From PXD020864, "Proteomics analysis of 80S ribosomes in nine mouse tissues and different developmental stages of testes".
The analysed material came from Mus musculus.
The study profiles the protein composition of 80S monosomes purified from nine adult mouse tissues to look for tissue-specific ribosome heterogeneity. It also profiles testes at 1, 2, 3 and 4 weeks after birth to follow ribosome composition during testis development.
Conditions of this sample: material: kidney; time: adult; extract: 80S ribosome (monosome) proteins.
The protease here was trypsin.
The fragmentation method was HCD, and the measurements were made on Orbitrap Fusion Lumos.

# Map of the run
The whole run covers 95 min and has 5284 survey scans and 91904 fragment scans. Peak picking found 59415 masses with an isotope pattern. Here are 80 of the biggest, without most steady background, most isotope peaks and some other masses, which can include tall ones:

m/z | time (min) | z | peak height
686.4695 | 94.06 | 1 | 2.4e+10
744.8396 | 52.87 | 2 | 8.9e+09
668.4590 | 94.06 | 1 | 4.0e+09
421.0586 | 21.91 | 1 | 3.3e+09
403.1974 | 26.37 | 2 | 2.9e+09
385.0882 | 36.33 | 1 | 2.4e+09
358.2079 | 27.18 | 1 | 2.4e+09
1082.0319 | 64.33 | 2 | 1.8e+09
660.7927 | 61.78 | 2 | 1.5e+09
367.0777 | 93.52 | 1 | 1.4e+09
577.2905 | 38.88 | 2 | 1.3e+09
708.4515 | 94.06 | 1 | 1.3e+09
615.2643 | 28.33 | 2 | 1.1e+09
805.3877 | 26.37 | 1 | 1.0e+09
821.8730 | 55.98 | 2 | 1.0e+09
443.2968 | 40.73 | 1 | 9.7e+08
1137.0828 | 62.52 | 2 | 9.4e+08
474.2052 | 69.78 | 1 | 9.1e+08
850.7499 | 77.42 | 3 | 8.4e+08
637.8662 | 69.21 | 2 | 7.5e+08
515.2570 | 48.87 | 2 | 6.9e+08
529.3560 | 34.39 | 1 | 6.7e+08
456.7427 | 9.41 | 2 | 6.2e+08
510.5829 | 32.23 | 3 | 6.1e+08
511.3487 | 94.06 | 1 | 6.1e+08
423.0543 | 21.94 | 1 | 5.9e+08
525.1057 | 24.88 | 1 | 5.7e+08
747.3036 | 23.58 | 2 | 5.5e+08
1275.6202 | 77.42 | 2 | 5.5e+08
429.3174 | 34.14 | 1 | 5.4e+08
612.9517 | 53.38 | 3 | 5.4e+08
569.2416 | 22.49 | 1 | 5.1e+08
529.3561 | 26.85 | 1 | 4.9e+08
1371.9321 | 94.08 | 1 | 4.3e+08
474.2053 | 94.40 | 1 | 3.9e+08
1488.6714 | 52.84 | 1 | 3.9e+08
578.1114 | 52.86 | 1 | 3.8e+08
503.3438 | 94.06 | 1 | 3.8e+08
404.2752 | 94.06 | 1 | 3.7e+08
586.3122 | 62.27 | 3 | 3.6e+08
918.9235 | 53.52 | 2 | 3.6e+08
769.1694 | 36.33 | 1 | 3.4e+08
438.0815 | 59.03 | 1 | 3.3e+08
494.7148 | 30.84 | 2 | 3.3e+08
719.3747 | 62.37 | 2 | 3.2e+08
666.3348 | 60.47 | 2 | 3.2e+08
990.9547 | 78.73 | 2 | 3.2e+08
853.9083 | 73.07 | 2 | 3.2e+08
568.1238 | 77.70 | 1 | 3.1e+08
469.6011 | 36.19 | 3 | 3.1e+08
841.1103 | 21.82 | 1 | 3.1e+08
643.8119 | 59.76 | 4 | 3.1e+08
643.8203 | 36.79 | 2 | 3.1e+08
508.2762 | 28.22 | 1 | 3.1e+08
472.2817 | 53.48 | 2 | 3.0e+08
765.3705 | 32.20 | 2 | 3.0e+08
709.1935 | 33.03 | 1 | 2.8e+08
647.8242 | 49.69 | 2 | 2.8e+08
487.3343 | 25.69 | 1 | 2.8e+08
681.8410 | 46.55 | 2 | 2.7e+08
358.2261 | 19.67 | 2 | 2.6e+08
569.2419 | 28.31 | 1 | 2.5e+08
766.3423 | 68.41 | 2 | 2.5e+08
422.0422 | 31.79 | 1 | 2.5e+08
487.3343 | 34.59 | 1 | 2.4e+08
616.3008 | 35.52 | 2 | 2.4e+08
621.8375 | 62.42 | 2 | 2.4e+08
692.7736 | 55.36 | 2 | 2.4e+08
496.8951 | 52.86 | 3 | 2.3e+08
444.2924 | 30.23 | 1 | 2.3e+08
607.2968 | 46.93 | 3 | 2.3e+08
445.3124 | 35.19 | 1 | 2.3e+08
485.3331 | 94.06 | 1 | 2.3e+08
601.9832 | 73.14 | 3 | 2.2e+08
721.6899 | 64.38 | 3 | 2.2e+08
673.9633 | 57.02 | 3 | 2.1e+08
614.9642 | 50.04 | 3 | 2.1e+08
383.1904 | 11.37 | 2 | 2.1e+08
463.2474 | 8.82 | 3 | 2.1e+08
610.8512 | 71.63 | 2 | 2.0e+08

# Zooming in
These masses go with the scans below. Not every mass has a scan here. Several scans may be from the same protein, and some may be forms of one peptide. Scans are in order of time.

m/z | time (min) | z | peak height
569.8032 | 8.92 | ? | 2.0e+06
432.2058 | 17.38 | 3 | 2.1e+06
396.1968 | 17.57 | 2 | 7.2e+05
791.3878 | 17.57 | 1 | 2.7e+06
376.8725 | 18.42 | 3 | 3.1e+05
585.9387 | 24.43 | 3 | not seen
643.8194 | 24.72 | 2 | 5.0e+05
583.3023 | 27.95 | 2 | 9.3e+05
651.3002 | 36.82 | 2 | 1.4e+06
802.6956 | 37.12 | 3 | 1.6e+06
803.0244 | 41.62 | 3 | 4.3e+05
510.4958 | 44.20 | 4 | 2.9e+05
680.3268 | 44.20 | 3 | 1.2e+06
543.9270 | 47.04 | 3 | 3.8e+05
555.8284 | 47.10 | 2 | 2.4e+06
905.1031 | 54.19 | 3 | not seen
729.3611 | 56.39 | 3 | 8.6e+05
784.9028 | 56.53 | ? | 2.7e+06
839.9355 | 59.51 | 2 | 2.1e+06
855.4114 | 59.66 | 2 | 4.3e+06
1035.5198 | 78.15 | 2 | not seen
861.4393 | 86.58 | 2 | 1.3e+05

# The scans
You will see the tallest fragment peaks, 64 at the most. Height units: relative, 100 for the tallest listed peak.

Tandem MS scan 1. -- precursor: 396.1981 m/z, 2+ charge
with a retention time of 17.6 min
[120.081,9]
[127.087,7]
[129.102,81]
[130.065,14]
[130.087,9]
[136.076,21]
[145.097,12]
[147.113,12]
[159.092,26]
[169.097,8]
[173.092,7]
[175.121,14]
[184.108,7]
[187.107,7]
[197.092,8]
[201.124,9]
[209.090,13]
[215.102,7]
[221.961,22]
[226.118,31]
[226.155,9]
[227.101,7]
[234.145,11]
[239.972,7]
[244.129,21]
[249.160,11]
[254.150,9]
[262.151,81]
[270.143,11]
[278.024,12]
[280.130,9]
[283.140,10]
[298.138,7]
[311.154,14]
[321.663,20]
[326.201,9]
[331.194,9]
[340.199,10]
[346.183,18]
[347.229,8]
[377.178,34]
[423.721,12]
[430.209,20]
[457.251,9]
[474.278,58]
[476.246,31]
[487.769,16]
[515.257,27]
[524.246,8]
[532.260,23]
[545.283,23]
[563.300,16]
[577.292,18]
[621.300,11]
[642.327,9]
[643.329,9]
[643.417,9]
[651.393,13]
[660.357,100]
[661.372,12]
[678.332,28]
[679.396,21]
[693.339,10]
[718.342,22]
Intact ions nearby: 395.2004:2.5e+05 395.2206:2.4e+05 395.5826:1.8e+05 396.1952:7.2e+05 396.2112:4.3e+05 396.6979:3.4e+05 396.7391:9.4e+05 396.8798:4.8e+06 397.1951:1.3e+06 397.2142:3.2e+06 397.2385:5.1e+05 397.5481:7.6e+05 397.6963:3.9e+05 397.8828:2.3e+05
Ions assigned: y1 at 175.121, y2 at 262.151, y3 at 377.178, y4 at 476.246, y5 at 577.292, y6 at 678.332, b2 at 215.102, b2-H2O at 197.092, b3-H2O at 298.138, a2 at 187.107
ID: [Acetyl]-ATTVDSR
Posterior probability: 0.99
Alternatives: none
Source protein: V-type proton ATPase subunit B, kidney isoform (Atp6v1b1, Q91YH6)

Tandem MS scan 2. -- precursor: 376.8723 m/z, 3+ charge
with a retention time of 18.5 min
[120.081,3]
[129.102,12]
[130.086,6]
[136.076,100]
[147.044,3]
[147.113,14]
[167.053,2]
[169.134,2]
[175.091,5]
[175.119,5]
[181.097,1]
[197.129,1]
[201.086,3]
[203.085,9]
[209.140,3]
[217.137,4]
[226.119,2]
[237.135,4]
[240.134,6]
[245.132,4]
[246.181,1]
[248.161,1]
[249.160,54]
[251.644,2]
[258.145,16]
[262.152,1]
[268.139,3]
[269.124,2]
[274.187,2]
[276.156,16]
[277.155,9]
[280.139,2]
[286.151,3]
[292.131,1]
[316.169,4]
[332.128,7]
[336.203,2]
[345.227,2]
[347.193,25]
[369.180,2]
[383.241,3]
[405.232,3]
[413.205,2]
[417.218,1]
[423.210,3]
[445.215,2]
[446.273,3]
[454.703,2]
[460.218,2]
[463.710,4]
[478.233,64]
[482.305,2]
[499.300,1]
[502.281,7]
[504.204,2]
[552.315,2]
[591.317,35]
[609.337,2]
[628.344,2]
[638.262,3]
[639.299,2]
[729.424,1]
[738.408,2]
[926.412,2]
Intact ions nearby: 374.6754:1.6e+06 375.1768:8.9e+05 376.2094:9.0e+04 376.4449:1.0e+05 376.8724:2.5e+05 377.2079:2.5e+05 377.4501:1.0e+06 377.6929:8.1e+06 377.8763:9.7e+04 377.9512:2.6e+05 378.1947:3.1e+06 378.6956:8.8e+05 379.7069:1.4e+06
Ions assigned: y1 at 147.113, y4 at 552.315, y6 at 738.408, b2 at 292.131, b4 at 478.233, y1-H2O at 129.102, y1-NH3 at 130.086, b4-H2O at 460.218, imm. Y at 136.076
ID: YQVSVNKYK
Posterior probability: 0.95
Alternatives: none
Source protein: Fibrinogen beta chain (Fgb, Q8K0E8)

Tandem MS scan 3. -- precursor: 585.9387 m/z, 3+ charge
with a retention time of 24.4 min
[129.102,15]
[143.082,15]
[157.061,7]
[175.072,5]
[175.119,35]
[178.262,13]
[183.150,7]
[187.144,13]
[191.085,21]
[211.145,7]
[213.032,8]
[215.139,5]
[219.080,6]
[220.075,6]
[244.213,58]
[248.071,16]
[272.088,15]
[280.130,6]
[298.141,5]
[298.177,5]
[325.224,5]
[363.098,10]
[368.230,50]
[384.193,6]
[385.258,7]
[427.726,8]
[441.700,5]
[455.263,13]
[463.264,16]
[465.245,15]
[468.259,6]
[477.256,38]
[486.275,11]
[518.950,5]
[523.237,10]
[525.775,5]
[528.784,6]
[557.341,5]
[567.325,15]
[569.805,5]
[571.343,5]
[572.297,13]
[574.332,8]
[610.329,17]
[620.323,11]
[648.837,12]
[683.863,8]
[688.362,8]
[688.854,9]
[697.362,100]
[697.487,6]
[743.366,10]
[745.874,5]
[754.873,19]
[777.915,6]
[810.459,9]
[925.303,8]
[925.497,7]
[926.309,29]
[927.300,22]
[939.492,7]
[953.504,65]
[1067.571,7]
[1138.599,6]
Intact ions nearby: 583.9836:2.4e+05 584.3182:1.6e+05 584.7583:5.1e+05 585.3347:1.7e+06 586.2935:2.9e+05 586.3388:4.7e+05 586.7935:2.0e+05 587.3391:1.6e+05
Ions assigned: y1 at 175.119, y5 at 574.332, y7 at 810.459, y8 at 939.492, y9 at 1067.571, y10 at 1138.599, y10 2+ at 569.805, y11 2+ at 620.323, y12 2+ at 648.837, y13 2+ at 697.362, y13 3+ at 465.245, y14 2+ at 754.873, b2 at 248.071, b3 at 363.098, y9-NH3 2+ at 525.775, y13-H2O 2+ at 688.362, y13-NH3 2+ at 688.854, y14-H2O 2+ at 745.874, a2 at 220.075
ID: SC[Carbamidomethyl]DPGTAQEHVQAVTR
Posterior probability: 0.99
Alternatives: none
Source protein: V-type proton ATPase subunit B, kidney isoform (Atp6v1b1, Q91YH6)

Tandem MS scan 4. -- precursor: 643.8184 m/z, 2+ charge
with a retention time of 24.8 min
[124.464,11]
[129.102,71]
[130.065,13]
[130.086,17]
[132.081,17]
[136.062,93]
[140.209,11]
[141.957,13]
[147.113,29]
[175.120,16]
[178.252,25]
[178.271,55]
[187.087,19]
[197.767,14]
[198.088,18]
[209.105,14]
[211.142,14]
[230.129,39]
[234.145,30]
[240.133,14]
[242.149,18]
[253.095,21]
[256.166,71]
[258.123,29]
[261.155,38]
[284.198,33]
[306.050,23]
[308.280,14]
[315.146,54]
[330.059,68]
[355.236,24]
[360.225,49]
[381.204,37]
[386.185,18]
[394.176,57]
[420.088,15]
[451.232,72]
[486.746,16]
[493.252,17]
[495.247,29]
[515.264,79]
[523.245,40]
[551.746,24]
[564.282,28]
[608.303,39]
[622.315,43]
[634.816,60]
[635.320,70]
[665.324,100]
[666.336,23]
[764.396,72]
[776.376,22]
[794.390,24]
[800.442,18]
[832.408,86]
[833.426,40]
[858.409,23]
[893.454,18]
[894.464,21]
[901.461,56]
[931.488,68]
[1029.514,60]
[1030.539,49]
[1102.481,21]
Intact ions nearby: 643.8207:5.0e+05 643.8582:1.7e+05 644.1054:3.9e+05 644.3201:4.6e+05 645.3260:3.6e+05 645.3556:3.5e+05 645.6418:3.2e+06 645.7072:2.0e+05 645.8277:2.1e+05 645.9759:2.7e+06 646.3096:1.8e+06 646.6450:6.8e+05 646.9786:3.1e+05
Ions assigned: y1 at 147.113, y2 at 234.145, y3 at 394.176, y4 at 493.252, y5 at 564.282, y6 at 665.324, y7 at 764.396, y8 at 901.461, y8 2+ at 451.232, y9 2+ at 486.746, y10 at 1029.514, y10 2+ at 515.264, y11 2+ at 608.303, b2 at 258.123, b3 at 315.146, b4 at 386.185, b5 at 523.245, b6 at 622.315, b8 at 794.390, b9 at 893.454, y1-H2O at 129.102, y1-NH3 at 130.086, b8-H2O at 776.376, a2 at 230.129, a5 at 495.247, prec-H2O 2+ at 634.816, int AH at 209.105, prec-H2O 2+ 13C at 635.320
ID: AWGAHVTAVC[Carbamidomethyl]SK
Posterior probability: 0.99
Alternatives: none
Source protein: NAD(P)H oxidoreductase RTN4IP1, mitochondrial (Rtn4ip1, Q924D0)

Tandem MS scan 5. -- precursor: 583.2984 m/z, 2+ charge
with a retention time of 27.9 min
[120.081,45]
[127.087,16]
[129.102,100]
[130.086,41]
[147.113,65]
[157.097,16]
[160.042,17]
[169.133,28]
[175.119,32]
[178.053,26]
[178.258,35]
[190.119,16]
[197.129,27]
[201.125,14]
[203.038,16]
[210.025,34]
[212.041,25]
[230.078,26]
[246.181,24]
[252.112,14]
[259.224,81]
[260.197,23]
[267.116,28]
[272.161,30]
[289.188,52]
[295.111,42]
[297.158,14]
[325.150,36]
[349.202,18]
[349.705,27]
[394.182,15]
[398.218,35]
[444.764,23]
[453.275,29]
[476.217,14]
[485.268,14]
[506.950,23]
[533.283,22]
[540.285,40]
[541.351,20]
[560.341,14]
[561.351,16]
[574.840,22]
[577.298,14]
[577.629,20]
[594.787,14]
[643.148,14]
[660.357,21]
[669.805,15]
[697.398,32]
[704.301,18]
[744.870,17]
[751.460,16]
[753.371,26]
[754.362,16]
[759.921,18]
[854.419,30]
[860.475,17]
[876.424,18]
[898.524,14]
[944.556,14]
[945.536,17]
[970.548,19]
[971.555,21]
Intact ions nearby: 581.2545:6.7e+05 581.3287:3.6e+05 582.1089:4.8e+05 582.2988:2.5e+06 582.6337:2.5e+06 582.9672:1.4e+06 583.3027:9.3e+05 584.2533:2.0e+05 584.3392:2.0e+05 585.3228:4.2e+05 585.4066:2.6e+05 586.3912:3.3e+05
Ions assigned: none
ID: not identified

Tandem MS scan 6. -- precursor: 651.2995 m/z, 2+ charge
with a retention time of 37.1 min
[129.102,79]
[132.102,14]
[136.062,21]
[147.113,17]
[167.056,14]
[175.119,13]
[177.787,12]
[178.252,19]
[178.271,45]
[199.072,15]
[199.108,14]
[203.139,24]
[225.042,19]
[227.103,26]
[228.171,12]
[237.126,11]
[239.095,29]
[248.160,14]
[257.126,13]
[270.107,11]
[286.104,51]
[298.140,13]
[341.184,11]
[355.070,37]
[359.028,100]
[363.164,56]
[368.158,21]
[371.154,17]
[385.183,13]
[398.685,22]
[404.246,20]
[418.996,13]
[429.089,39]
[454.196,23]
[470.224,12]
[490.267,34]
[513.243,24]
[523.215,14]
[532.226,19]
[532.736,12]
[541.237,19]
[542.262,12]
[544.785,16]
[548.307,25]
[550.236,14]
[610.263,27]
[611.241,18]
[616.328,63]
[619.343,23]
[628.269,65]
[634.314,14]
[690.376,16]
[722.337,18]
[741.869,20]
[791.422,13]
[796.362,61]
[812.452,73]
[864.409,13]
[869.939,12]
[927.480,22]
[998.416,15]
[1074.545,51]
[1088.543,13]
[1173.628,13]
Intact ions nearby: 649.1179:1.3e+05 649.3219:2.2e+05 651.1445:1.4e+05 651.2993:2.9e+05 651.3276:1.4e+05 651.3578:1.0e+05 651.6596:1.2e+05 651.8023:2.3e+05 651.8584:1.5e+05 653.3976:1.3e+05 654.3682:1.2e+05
Ions assigned: y1 at 132.102, y2 at 203.139, b3 at 257.126, b4 at 385.183, b5 at 513.243, b6 at 628.269, b8 at 796.362, b10 at 998.416, b4-NH3 at 368.158, b6-H2O at 610.263, b6-NH3 at 611.241
ID: QGAQQDPASDTAL
Posterior probability: 0.99
Alternatives: none
Source protein: V-type proton ATPase subunit B, kidney isoform (Atp6v1b1, Q91YH6)

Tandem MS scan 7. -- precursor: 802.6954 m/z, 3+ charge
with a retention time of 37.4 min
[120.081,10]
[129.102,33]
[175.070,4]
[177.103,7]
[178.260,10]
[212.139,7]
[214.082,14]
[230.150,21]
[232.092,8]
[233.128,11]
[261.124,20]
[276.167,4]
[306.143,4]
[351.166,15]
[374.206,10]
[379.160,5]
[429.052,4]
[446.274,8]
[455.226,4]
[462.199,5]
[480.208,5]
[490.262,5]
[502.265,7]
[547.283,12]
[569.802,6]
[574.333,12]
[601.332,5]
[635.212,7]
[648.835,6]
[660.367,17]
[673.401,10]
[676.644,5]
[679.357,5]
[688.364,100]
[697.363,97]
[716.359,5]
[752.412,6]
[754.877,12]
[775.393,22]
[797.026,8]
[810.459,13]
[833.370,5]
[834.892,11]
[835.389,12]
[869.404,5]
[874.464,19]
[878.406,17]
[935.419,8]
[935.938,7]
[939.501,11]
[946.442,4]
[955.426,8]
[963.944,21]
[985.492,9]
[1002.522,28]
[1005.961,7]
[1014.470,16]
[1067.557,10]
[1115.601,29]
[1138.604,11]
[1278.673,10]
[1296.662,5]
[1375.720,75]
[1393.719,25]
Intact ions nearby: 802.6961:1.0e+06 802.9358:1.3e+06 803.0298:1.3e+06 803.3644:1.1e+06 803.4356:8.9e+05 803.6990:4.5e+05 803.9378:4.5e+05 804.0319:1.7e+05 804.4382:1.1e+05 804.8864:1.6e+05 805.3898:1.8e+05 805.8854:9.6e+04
Compared with scan 3, this peptide measures about 650.27 Da heavier. Recurring here: scan 3's y7, y8, y9, y10, y10 2+, y12 2+, y13 2+ and y14 2+.
Ions assigned: y2 at 276.167, y4 at 446.274, y5 at 574.333, y6 at 673.401, y7 at 810.459, y8 at 939.501, y9 at 1067.557, y10 at 1138.604, y10 2+ at 569.802, y12 at 1296.662, y12 2+ at 648.835, y13 at 1393.719, y13 2+ at 697.363, y14 2+ at 754.877, y15 2+ at 834.892, y16 2+ at 878.406, y17 2+ at 935.419, y18 2+ at 963.944, y19 2+ at 1014.470, b2 at 175.070, b3 at 232.092, b4 at 379.160, b5 at 480.208, y12-H2O at 1278.673, y13-H2O at 1375.720, y13-H2O 2+ at 688.364, y16-H2O 2+ at 869.404, y18-NH3 2+ at 955.426, y19-NH3 2+ at 1005.961, b3-H2O at 214.082, b5-H2O at 462.199, a4 at 351.166, prec-NH3 3+ at 797.026, int GFT at 306.143, int PGTAQ at 455.226, imm. F at 120.081, y15 2+ 13C at 835.389
ID: SSGFTGNSC[Carbamidomethyl]DPGTAQEHVQAVTR
Posterior probability: 0.99
Alternatives: none
Source protein: V-type proton ATPase subunit B, kidney isoform (Atp6v1b1, Q91YH6)
Further peaks fit a co-eluting peptide: TKPYIQVDIGGGQTK (2+), giving b2 at 230.150, b4 at 490.262, y6 at 547.283, y7 at 660.367, y8 at 775.393, y9 at 874.464, y10 at 1002.522, y11 at 1115.601

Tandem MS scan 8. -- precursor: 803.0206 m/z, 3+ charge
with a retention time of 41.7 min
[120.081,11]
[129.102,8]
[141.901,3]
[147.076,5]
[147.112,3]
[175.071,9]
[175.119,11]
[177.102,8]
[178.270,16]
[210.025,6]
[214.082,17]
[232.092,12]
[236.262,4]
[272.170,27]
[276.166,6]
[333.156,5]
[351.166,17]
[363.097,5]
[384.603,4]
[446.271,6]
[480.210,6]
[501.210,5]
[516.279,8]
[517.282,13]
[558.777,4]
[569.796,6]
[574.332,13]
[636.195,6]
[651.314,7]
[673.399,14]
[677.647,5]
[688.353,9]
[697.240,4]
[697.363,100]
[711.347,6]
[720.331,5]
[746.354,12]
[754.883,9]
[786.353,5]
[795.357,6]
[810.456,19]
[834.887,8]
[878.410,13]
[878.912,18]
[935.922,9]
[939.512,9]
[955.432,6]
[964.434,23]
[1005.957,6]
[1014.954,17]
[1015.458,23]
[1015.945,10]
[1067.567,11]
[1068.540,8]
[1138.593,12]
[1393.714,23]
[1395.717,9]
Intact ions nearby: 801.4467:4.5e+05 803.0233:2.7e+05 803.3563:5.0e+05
Compared with scan 7, this peptide measures about 0.98 Da heavier. Shared peaks include scan 7's y9, y10, y10 2+, y13, y13 2+, y14 2+, y15 2+ and y16 2+. Shifted by that mass, divided by the ion's charge: scan 7's y17 2+ to 935.922, y18 2+ to 964.434, y19 2+ to 1014.954.
Ions assigned: y1 at 175.119, y2 at 276.166, y4 at 446.271, y5 at 574.332, y6 at 673.399, y7 at 810.456, y8 at 939.512, y9 at 1067.567, y10 at 1138.593, y10 2+ at 569.796, y13 at 1393.714, y13 2+ at 697.363, y14 2+ at 754.883, y15 2+ at 834.887, y16 2+ at 878.410, y17 2+ at 935.922, y18 2+ at 964.434, y19 2+ at 1014.954, b2 at 175.071, b3 at 232.092, b5 at 480.210, y13-H2O 2+ at 688.353, y14-NH3 2+ at 746.354, y18-H2O 2+ at 955.432, y19-H2O 2+ at 1005.957, b3-H2O at 214.082, a2 at 147.076, int N[Deamidated]SC[Carbamidomethyl] at 363.097, imm. F at 120.081, y16 2+ 13C at 878.912, y19 2+ 13C at 1015.458
ID: SSGFTGN[Deamidated]SC[Carbamidomethyl]DPGTAQEHVQAVTR
Posterior probability: 0.98
Alternatives: none
Source protein: V-type proton ATPase subunit B, kidney isoform (Atp6v1b1, Q91YH6)

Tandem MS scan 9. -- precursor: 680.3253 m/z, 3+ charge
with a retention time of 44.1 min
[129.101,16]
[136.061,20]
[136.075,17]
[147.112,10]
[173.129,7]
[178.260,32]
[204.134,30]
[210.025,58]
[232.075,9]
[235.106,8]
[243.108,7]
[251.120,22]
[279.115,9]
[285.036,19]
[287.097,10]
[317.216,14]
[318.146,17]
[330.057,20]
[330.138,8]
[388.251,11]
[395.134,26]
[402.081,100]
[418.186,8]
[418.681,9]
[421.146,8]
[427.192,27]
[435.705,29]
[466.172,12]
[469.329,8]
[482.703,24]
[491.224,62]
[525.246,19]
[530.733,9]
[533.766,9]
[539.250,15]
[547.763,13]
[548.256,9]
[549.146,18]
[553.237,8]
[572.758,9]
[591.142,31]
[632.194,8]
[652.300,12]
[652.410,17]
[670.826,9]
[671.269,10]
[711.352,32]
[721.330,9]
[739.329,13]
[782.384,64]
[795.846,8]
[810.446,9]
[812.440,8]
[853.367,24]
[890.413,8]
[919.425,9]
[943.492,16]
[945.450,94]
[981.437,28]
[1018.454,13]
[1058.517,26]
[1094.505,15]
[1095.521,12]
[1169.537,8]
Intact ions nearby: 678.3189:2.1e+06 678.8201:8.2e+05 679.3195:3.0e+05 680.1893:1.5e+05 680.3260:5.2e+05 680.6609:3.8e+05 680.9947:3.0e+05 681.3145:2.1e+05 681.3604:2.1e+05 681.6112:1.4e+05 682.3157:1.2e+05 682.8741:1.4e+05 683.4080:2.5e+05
Ions assigned: y1 at 147.112, y2 at 204.134, y3 at 317.216, y4 at 388.251, y6 at 711.352, y7 at 782.384, y8 at 945.450, y9 at 1058.517, b5 at 553.237, b6 at 652.300, b7 at 739.329, b8 at 853.367, b8 2+ at 427.192, b9 at 981.437, b9 2+ at 491.224, b10 at 1094.505, b10 2+ at 547.763, y1-H2O at 129.101, b6-NH3 2+ at 318.146, b7-H2O at 721.330, b8-H2O 2+ at 418.186, b8-NH3 2+ at 418.681, b9-NH3 2+ at 482.703, b10-NH3 2+ at 539.250, int AC[Carbamidomethyl] at 232.075, int YA at 235.106, int NQ at 243.108, int SNQ at 330.138, int YAC[Carbamidomethyl] at 395.134, int AC[Carbamidomethyl]YA at 466.172, imm. Y at 136.075
ID: KDHGDVSNQLYAC[Carbamidomethyl]YAIGK
Posterior probability: 0.99
Alternatives: none
Source protein: V-type proton ATPase subunit B, kidney isoform (Atp6v1b1, Q91YH6)

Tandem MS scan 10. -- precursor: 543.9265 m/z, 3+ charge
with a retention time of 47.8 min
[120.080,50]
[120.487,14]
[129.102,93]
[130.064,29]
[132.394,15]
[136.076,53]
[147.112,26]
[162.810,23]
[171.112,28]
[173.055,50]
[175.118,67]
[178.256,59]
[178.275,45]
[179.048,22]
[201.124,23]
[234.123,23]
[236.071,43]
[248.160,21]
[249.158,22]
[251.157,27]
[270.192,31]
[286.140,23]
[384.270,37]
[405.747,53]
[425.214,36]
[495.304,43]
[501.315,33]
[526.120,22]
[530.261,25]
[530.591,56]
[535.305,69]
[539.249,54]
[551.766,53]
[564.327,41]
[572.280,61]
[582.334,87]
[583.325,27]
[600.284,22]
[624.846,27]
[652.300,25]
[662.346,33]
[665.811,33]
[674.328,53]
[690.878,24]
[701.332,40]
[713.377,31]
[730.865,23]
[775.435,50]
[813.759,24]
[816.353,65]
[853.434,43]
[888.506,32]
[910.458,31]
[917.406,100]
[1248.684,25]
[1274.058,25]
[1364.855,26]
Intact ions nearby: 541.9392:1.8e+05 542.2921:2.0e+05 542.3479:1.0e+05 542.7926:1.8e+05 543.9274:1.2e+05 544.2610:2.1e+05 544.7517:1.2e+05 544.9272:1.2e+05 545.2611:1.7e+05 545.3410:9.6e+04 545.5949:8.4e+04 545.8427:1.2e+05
Ions assigned: y1 at 175.118, y3 at 425.214, y4 at 572.280, y5 at 701.332, y6 at 816.353, y7 at 917.406, b2 at 270.192, b4 at 495.304, b4 2+ at 248.160, b5 at 582.334, b6 at 713.377, b5-H2O at 564.327, imm. F at 120.080, imm. Y at 136.076
ID: RIPQSMTDEFYSR
Posterior probability: 0.99
Alternatives: none
Source protein: V-type proton ATPase subunit B, kidney isoform (Atp6v1b1, Q91YH6)

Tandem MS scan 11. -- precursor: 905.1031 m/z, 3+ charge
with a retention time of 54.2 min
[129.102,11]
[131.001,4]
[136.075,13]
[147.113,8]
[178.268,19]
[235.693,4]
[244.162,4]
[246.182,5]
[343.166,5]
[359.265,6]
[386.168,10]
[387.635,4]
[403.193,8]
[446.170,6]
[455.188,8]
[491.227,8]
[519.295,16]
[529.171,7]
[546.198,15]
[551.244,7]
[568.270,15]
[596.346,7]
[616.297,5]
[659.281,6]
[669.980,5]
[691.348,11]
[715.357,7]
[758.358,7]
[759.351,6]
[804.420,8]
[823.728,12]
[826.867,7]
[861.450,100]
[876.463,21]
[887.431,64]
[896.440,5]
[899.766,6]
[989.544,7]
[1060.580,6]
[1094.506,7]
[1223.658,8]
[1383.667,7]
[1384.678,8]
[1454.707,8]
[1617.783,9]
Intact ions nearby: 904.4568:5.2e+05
Ions assigned: y1 at 147.113, y6 at 691.348, y8 at 876.463, y9 at 989.544, y10 at 1060.580, y11 at 1223.658, y12 at 1383.667, y13 at 1454.707, y14 at 1617.783, b9 2+ at 491.227, b10 at 1094.506, y1-H2O at 129.102, imm. Y at 136.075, y12 13C at 1384.678
ID: KDHGDVSNQLYAC[Carbamidomethyl]YAIGKDVQAMK at M+2
Posterior probability: 0.90
Alternatives: none
Source protein: V-type proton ATPase subunit B, kidney isoform (Atp6v1b1, Q91YH6)

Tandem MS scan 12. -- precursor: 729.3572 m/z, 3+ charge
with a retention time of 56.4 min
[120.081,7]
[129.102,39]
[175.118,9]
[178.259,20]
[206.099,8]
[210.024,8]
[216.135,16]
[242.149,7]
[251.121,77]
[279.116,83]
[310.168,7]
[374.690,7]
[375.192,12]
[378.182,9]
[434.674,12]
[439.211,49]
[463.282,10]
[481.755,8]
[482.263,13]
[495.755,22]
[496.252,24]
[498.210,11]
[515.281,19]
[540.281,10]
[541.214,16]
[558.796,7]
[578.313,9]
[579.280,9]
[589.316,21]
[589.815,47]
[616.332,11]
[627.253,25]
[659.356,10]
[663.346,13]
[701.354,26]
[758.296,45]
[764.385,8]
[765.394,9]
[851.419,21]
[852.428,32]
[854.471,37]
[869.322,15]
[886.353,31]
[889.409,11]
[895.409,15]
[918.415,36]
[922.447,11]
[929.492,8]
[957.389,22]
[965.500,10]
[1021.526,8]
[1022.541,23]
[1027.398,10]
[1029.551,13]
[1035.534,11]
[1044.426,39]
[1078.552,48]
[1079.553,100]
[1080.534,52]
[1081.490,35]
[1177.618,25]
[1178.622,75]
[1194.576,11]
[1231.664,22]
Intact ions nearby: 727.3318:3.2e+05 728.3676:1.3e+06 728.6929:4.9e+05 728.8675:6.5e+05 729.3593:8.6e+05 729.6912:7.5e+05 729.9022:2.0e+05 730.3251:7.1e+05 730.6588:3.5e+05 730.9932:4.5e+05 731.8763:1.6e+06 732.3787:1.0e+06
Ions assigned: y1 at 175.118, y3 at 498.210, y4 at 627.253, y5 at 758.296, y6 at 886.353, y7 at 957.389, y8 at 1044.426, b2 at 216.135, b9 at 1029.551, b9 2+ at 515.281, y6-NH3 at 869.322, y6-H2O 2+ at 434.674, y8-NH3 at 1027.398
ID: SKIQKLESDISAQMEYC[Carbamidomethyl]R
Posterior probability: 0.99
Alternatives: none
Source protein: Fibrinogen beta chain (Fgb, Q8K0E8)

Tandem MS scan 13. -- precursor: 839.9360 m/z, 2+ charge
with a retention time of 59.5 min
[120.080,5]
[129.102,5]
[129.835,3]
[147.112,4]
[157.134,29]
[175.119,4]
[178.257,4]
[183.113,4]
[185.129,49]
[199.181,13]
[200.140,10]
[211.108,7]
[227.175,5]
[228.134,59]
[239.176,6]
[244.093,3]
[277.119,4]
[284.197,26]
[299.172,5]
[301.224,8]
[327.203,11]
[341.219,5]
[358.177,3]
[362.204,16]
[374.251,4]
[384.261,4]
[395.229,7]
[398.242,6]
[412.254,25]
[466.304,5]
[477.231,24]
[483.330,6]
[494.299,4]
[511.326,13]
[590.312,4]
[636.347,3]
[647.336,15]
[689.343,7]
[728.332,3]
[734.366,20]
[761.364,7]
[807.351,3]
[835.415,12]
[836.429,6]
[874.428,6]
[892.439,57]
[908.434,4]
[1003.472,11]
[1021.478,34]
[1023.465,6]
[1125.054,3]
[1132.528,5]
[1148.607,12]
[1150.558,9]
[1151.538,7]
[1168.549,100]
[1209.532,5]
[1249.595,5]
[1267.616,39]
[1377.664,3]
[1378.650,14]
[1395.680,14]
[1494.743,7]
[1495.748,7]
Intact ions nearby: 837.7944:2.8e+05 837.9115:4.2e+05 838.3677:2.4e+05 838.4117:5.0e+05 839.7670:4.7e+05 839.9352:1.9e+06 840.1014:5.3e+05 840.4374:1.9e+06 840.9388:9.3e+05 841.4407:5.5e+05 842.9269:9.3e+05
Ions assigned: y1 at 147.112, y3 at 362.204, y4 at 477.231, y5 at 590.312, y6 at 647.336, y7 at 734.366, y8 at 835.415, y9 at 892.439, y10 at 1021.478, y11 at 1168.549, y12 at 1267.616, y13 at 1395.680, y14 at 1494.743, b2 at 185.129, b3 at 284.197, b4 at 412.254, b5 at 511.326, y1-H2O at 129.102, y9-H2O at 874.428, y10-H2O at 1003.472, y12-H2O at 1249.595, y13-H2O at 1377.664, y13-NH3 at 1378.650, b4-NH3 at 395.229, b5-NH3 at 494.299, a2 at 157.134, a4 at 384.261, a5 at 483.330, int VQ-CO at 200.140, int VQ at 228.134, int FE at 277.119, int VQV at 327.203, int IVQ at 341.219, imm. F at 120.080, y14 13C at 1495.748
ID: AIVQVFEGTSGIDSQK
Posterior probability: 0.99
Alternatives: none
Source protein: V-type proton ATPase subunit B, kidney isoform (Atp6v1b1, Q91YH6)

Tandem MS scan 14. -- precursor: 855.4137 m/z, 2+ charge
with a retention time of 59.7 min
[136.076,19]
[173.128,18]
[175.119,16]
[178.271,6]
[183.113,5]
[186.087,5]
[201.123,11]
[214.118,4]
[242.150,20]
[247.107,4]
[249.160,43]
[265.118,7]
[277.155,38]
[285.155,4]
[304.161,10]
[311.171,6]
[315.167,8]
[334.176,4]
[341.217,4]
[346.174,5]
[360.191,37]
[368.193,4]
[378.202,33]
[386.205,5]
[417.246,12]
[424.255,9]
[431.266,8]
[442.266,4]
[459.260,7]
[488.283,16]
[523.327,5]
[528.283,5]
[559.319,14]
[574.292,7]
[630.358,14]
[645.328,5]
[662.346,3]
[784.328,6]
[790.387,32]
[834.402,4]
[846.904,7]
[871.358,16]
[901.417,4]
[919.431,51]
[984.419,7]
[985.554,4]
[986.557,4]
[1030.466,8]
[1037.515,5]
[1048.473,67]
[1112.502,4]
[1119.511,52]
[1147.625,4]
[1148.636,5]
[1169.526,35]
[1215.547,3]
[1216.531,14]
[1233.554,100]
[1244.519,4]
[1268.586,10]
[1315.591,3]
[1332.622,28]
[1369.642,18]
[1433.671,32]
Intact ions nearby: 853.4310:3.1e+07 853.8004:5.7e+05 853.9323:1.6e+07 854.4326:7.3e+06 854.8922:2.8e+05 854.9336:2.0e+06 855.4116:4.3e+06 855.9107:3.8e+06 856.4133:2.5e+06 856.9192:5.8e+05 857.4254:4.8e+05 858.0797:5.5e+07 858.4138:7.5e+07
Ions assigned: y1 at 175.119, y2 at 304.161, y3 at 417.246, y4 at 488.283, y5 at 559.319, y6 at 630.358, y7 at 790.387, y8 at 919.431, y9 at 1048.473, y10 at 1119.511, y11 at 1233.554, y12 at 1332.622, y13 at 1433.671, b2 at 277.155, b3 at 378.202, b6 at 662.346, y8-H2O at 901.417, y9-H2O at 1030.466, y11-H2O at 1215.547, y11-NH3 at 1216.531, y12-NH3 at 1315.591, b3-H2O at 360.191, b4-H2O at 459.260, b5-NH3 at 574.292, b6-NH3 at 645.328, a2 at 249.160, prec-NH3 2+ at 846.904, int TV-CO at 173.128, int TV-H2O at 183.113, int NA at 186.087, int TV at 201.123, int VN at 214.118, int YT-H2O at 247.107, int YT at 265.118, int VNA at 285.155, int TVN at 315.167, int TVNA at 386.205, imm. Y at 136.076
ID: LYTVNAEEC[Carbamidomethyl]AAALER
Posterior probability: 0.99
Alternatives: none
Source protein: Enoyl-CoA delta isomerase 3, peroxisomal (Eci3, Q78JN3)
Further peaks fit a co-eluting peptide: GALVTVGQLSC[Carbamidomethyl]YDQAK (2+), giving b3 at 242.150, b4 at 341.217, b5 at 442.266, y6 at 784.328, y7 at 871.358, y9 at 1112.502, y10 at 1169.526, y11 at 1268.586, y12 at 1369.642

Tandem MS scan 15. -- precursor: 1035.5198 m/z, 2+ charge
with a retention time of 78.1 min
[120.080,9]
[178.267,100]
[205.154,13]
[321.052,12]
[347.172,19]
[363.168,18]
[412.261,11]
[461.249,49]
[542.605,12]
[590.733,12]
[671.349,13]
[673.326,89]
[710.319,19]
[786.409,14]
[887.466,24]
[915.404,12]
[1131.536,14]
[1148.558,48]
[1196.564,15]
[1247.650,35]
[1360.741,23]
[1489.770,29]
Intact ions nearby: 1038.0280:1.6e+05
Ions assigned: y4 at 461.249, y6 at 673.326, y7 at 786.409, y8 at 887.466, y10 at 1148.558, y11 at 1247.650, y12 at 1360.741, y13 at 1489.770, b3 at 347.172, b6 at 710.319, y10-NH3 at 1131.536, int AQY at 363.168, imm. F at 120.080
ID: FAQYAEIVNFTLPDGTQR
Posterior probability: 0.99
Alternatives: none
Source protein: V-type proton ATPase subunit B, kidney isoform (Atp6v1b1, Q91YH6)

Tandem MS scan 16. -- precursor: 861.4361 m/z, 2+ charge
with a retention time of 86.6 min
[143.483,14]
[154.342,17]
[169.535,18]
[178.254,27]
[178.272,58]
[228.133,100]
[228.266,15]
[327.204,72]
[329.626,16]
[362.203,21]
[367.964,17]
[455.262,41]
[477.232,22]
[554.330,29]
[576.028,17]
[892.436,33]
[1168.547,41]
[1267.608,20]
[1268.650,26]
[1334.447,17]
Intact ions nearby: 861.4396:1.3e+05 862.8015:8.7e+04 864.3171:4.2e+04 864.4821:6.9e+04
Ions assigned: y3 at 362.203, y4 at 477.232, y9 at 892.436, y11 at 1168.547, y12 at 1267.608, b2 at 228.133, b3 at 327.204, b4 at 455.262, b5 at 554.330
ID: [Carbamyl]-AIVQVFEGTSGIDSQK
Posterior probability: 0.40
Alternatives: none
Source protein: V-type proton ATPase subunit B, kidney isoform (Atp6v1b1, Q91YH6), if the peptide is right

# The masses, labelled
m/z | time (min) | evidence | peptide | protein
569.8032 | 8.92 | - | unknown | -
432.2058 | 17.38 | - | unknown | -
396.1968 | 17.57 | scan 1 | [Acetyl]-ATTVDSR | Atp6v1b1
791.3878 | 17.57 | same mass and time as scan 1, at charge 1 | [Acetyl]-ATTVDSR | Atp6v1b1
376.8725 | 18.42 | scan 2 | YQVSVNKYK | Fgb
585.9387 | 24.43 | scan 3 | SC[Carbamidomethyl]DPGTAQEHVQAVTR | Atp6v1b1
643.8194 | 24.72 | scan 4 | AWGAHVTAVC[Carbamidomethyl]SK | Rtn4ip1
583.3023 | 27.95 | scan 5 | unknown | -
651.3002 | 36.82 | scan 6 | QGAQQDPASDTAL | Atp6v1b1
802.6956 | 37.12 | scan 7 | SSGFTGNSC[Carbamidomethyl]DPGTAQEHVQAVTR | Atp6v1b1
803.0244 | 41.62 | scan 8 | SSGFTGN[Deamidated]SC[Carbamidomethyl]DPGTAQEHVQAVTR | Atp6v1b1
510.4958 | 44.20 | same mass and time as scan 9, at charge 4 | KDHGDVSNQLYAC[Carbamidomethyl]YAIGK | Atp6v1b1
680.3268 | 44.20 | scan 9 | KDHGDVSNQLYAC[Carbamidomethyl]YAIGK | Atp6v1b1
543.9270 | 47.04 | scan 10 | RIPQSMTDEFYSR | Atp6v1b1
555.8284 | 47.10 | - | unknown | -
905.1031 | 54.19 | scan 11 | KDHGDVSNQLYAC[Carbamidomethyl]YAIGKDVQAMK at M+2 | Atp6v1b1
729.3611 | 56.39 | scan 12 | SKIQKLESDISAQMEYC[Carbamidomethyl]R | Fgb
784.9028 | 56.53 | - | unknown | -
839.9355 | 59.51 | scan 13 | AIVQVFEGTSGIDSQK | Atp6v1b1
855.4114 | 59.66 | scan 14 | LYTVNAEEC[Carbamidomethyl]AAALER | Eci3
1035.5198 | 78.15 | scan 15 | FAQYAEIVNFTLPDGTQR | Atp6v1b1
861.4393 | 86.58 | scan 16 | [Carbamyl]-AIVQVFEGTSGIDSQK (only a guess) | Atp6v1b1, if the peptide is right

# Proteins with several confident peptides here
- Scans 1, 3, 6, 7, 8, 9, 10, 11, 13 and 15: 9 peptides of V-type proton ATPase subunit B, kidney isoform (Atp6v1b1, Q91YH6). These scans cover residues 2-31, 59-76, 88-103, 407-430 and 488-513 of its 513 residues. Scan 16 may belong here too.
- Scans 2 and 12: 2 peptides of Fibrinogen beta chain (Fgb, Q8K0E8). These scans cover residues 197-214 and 358-366 of its 481 residues.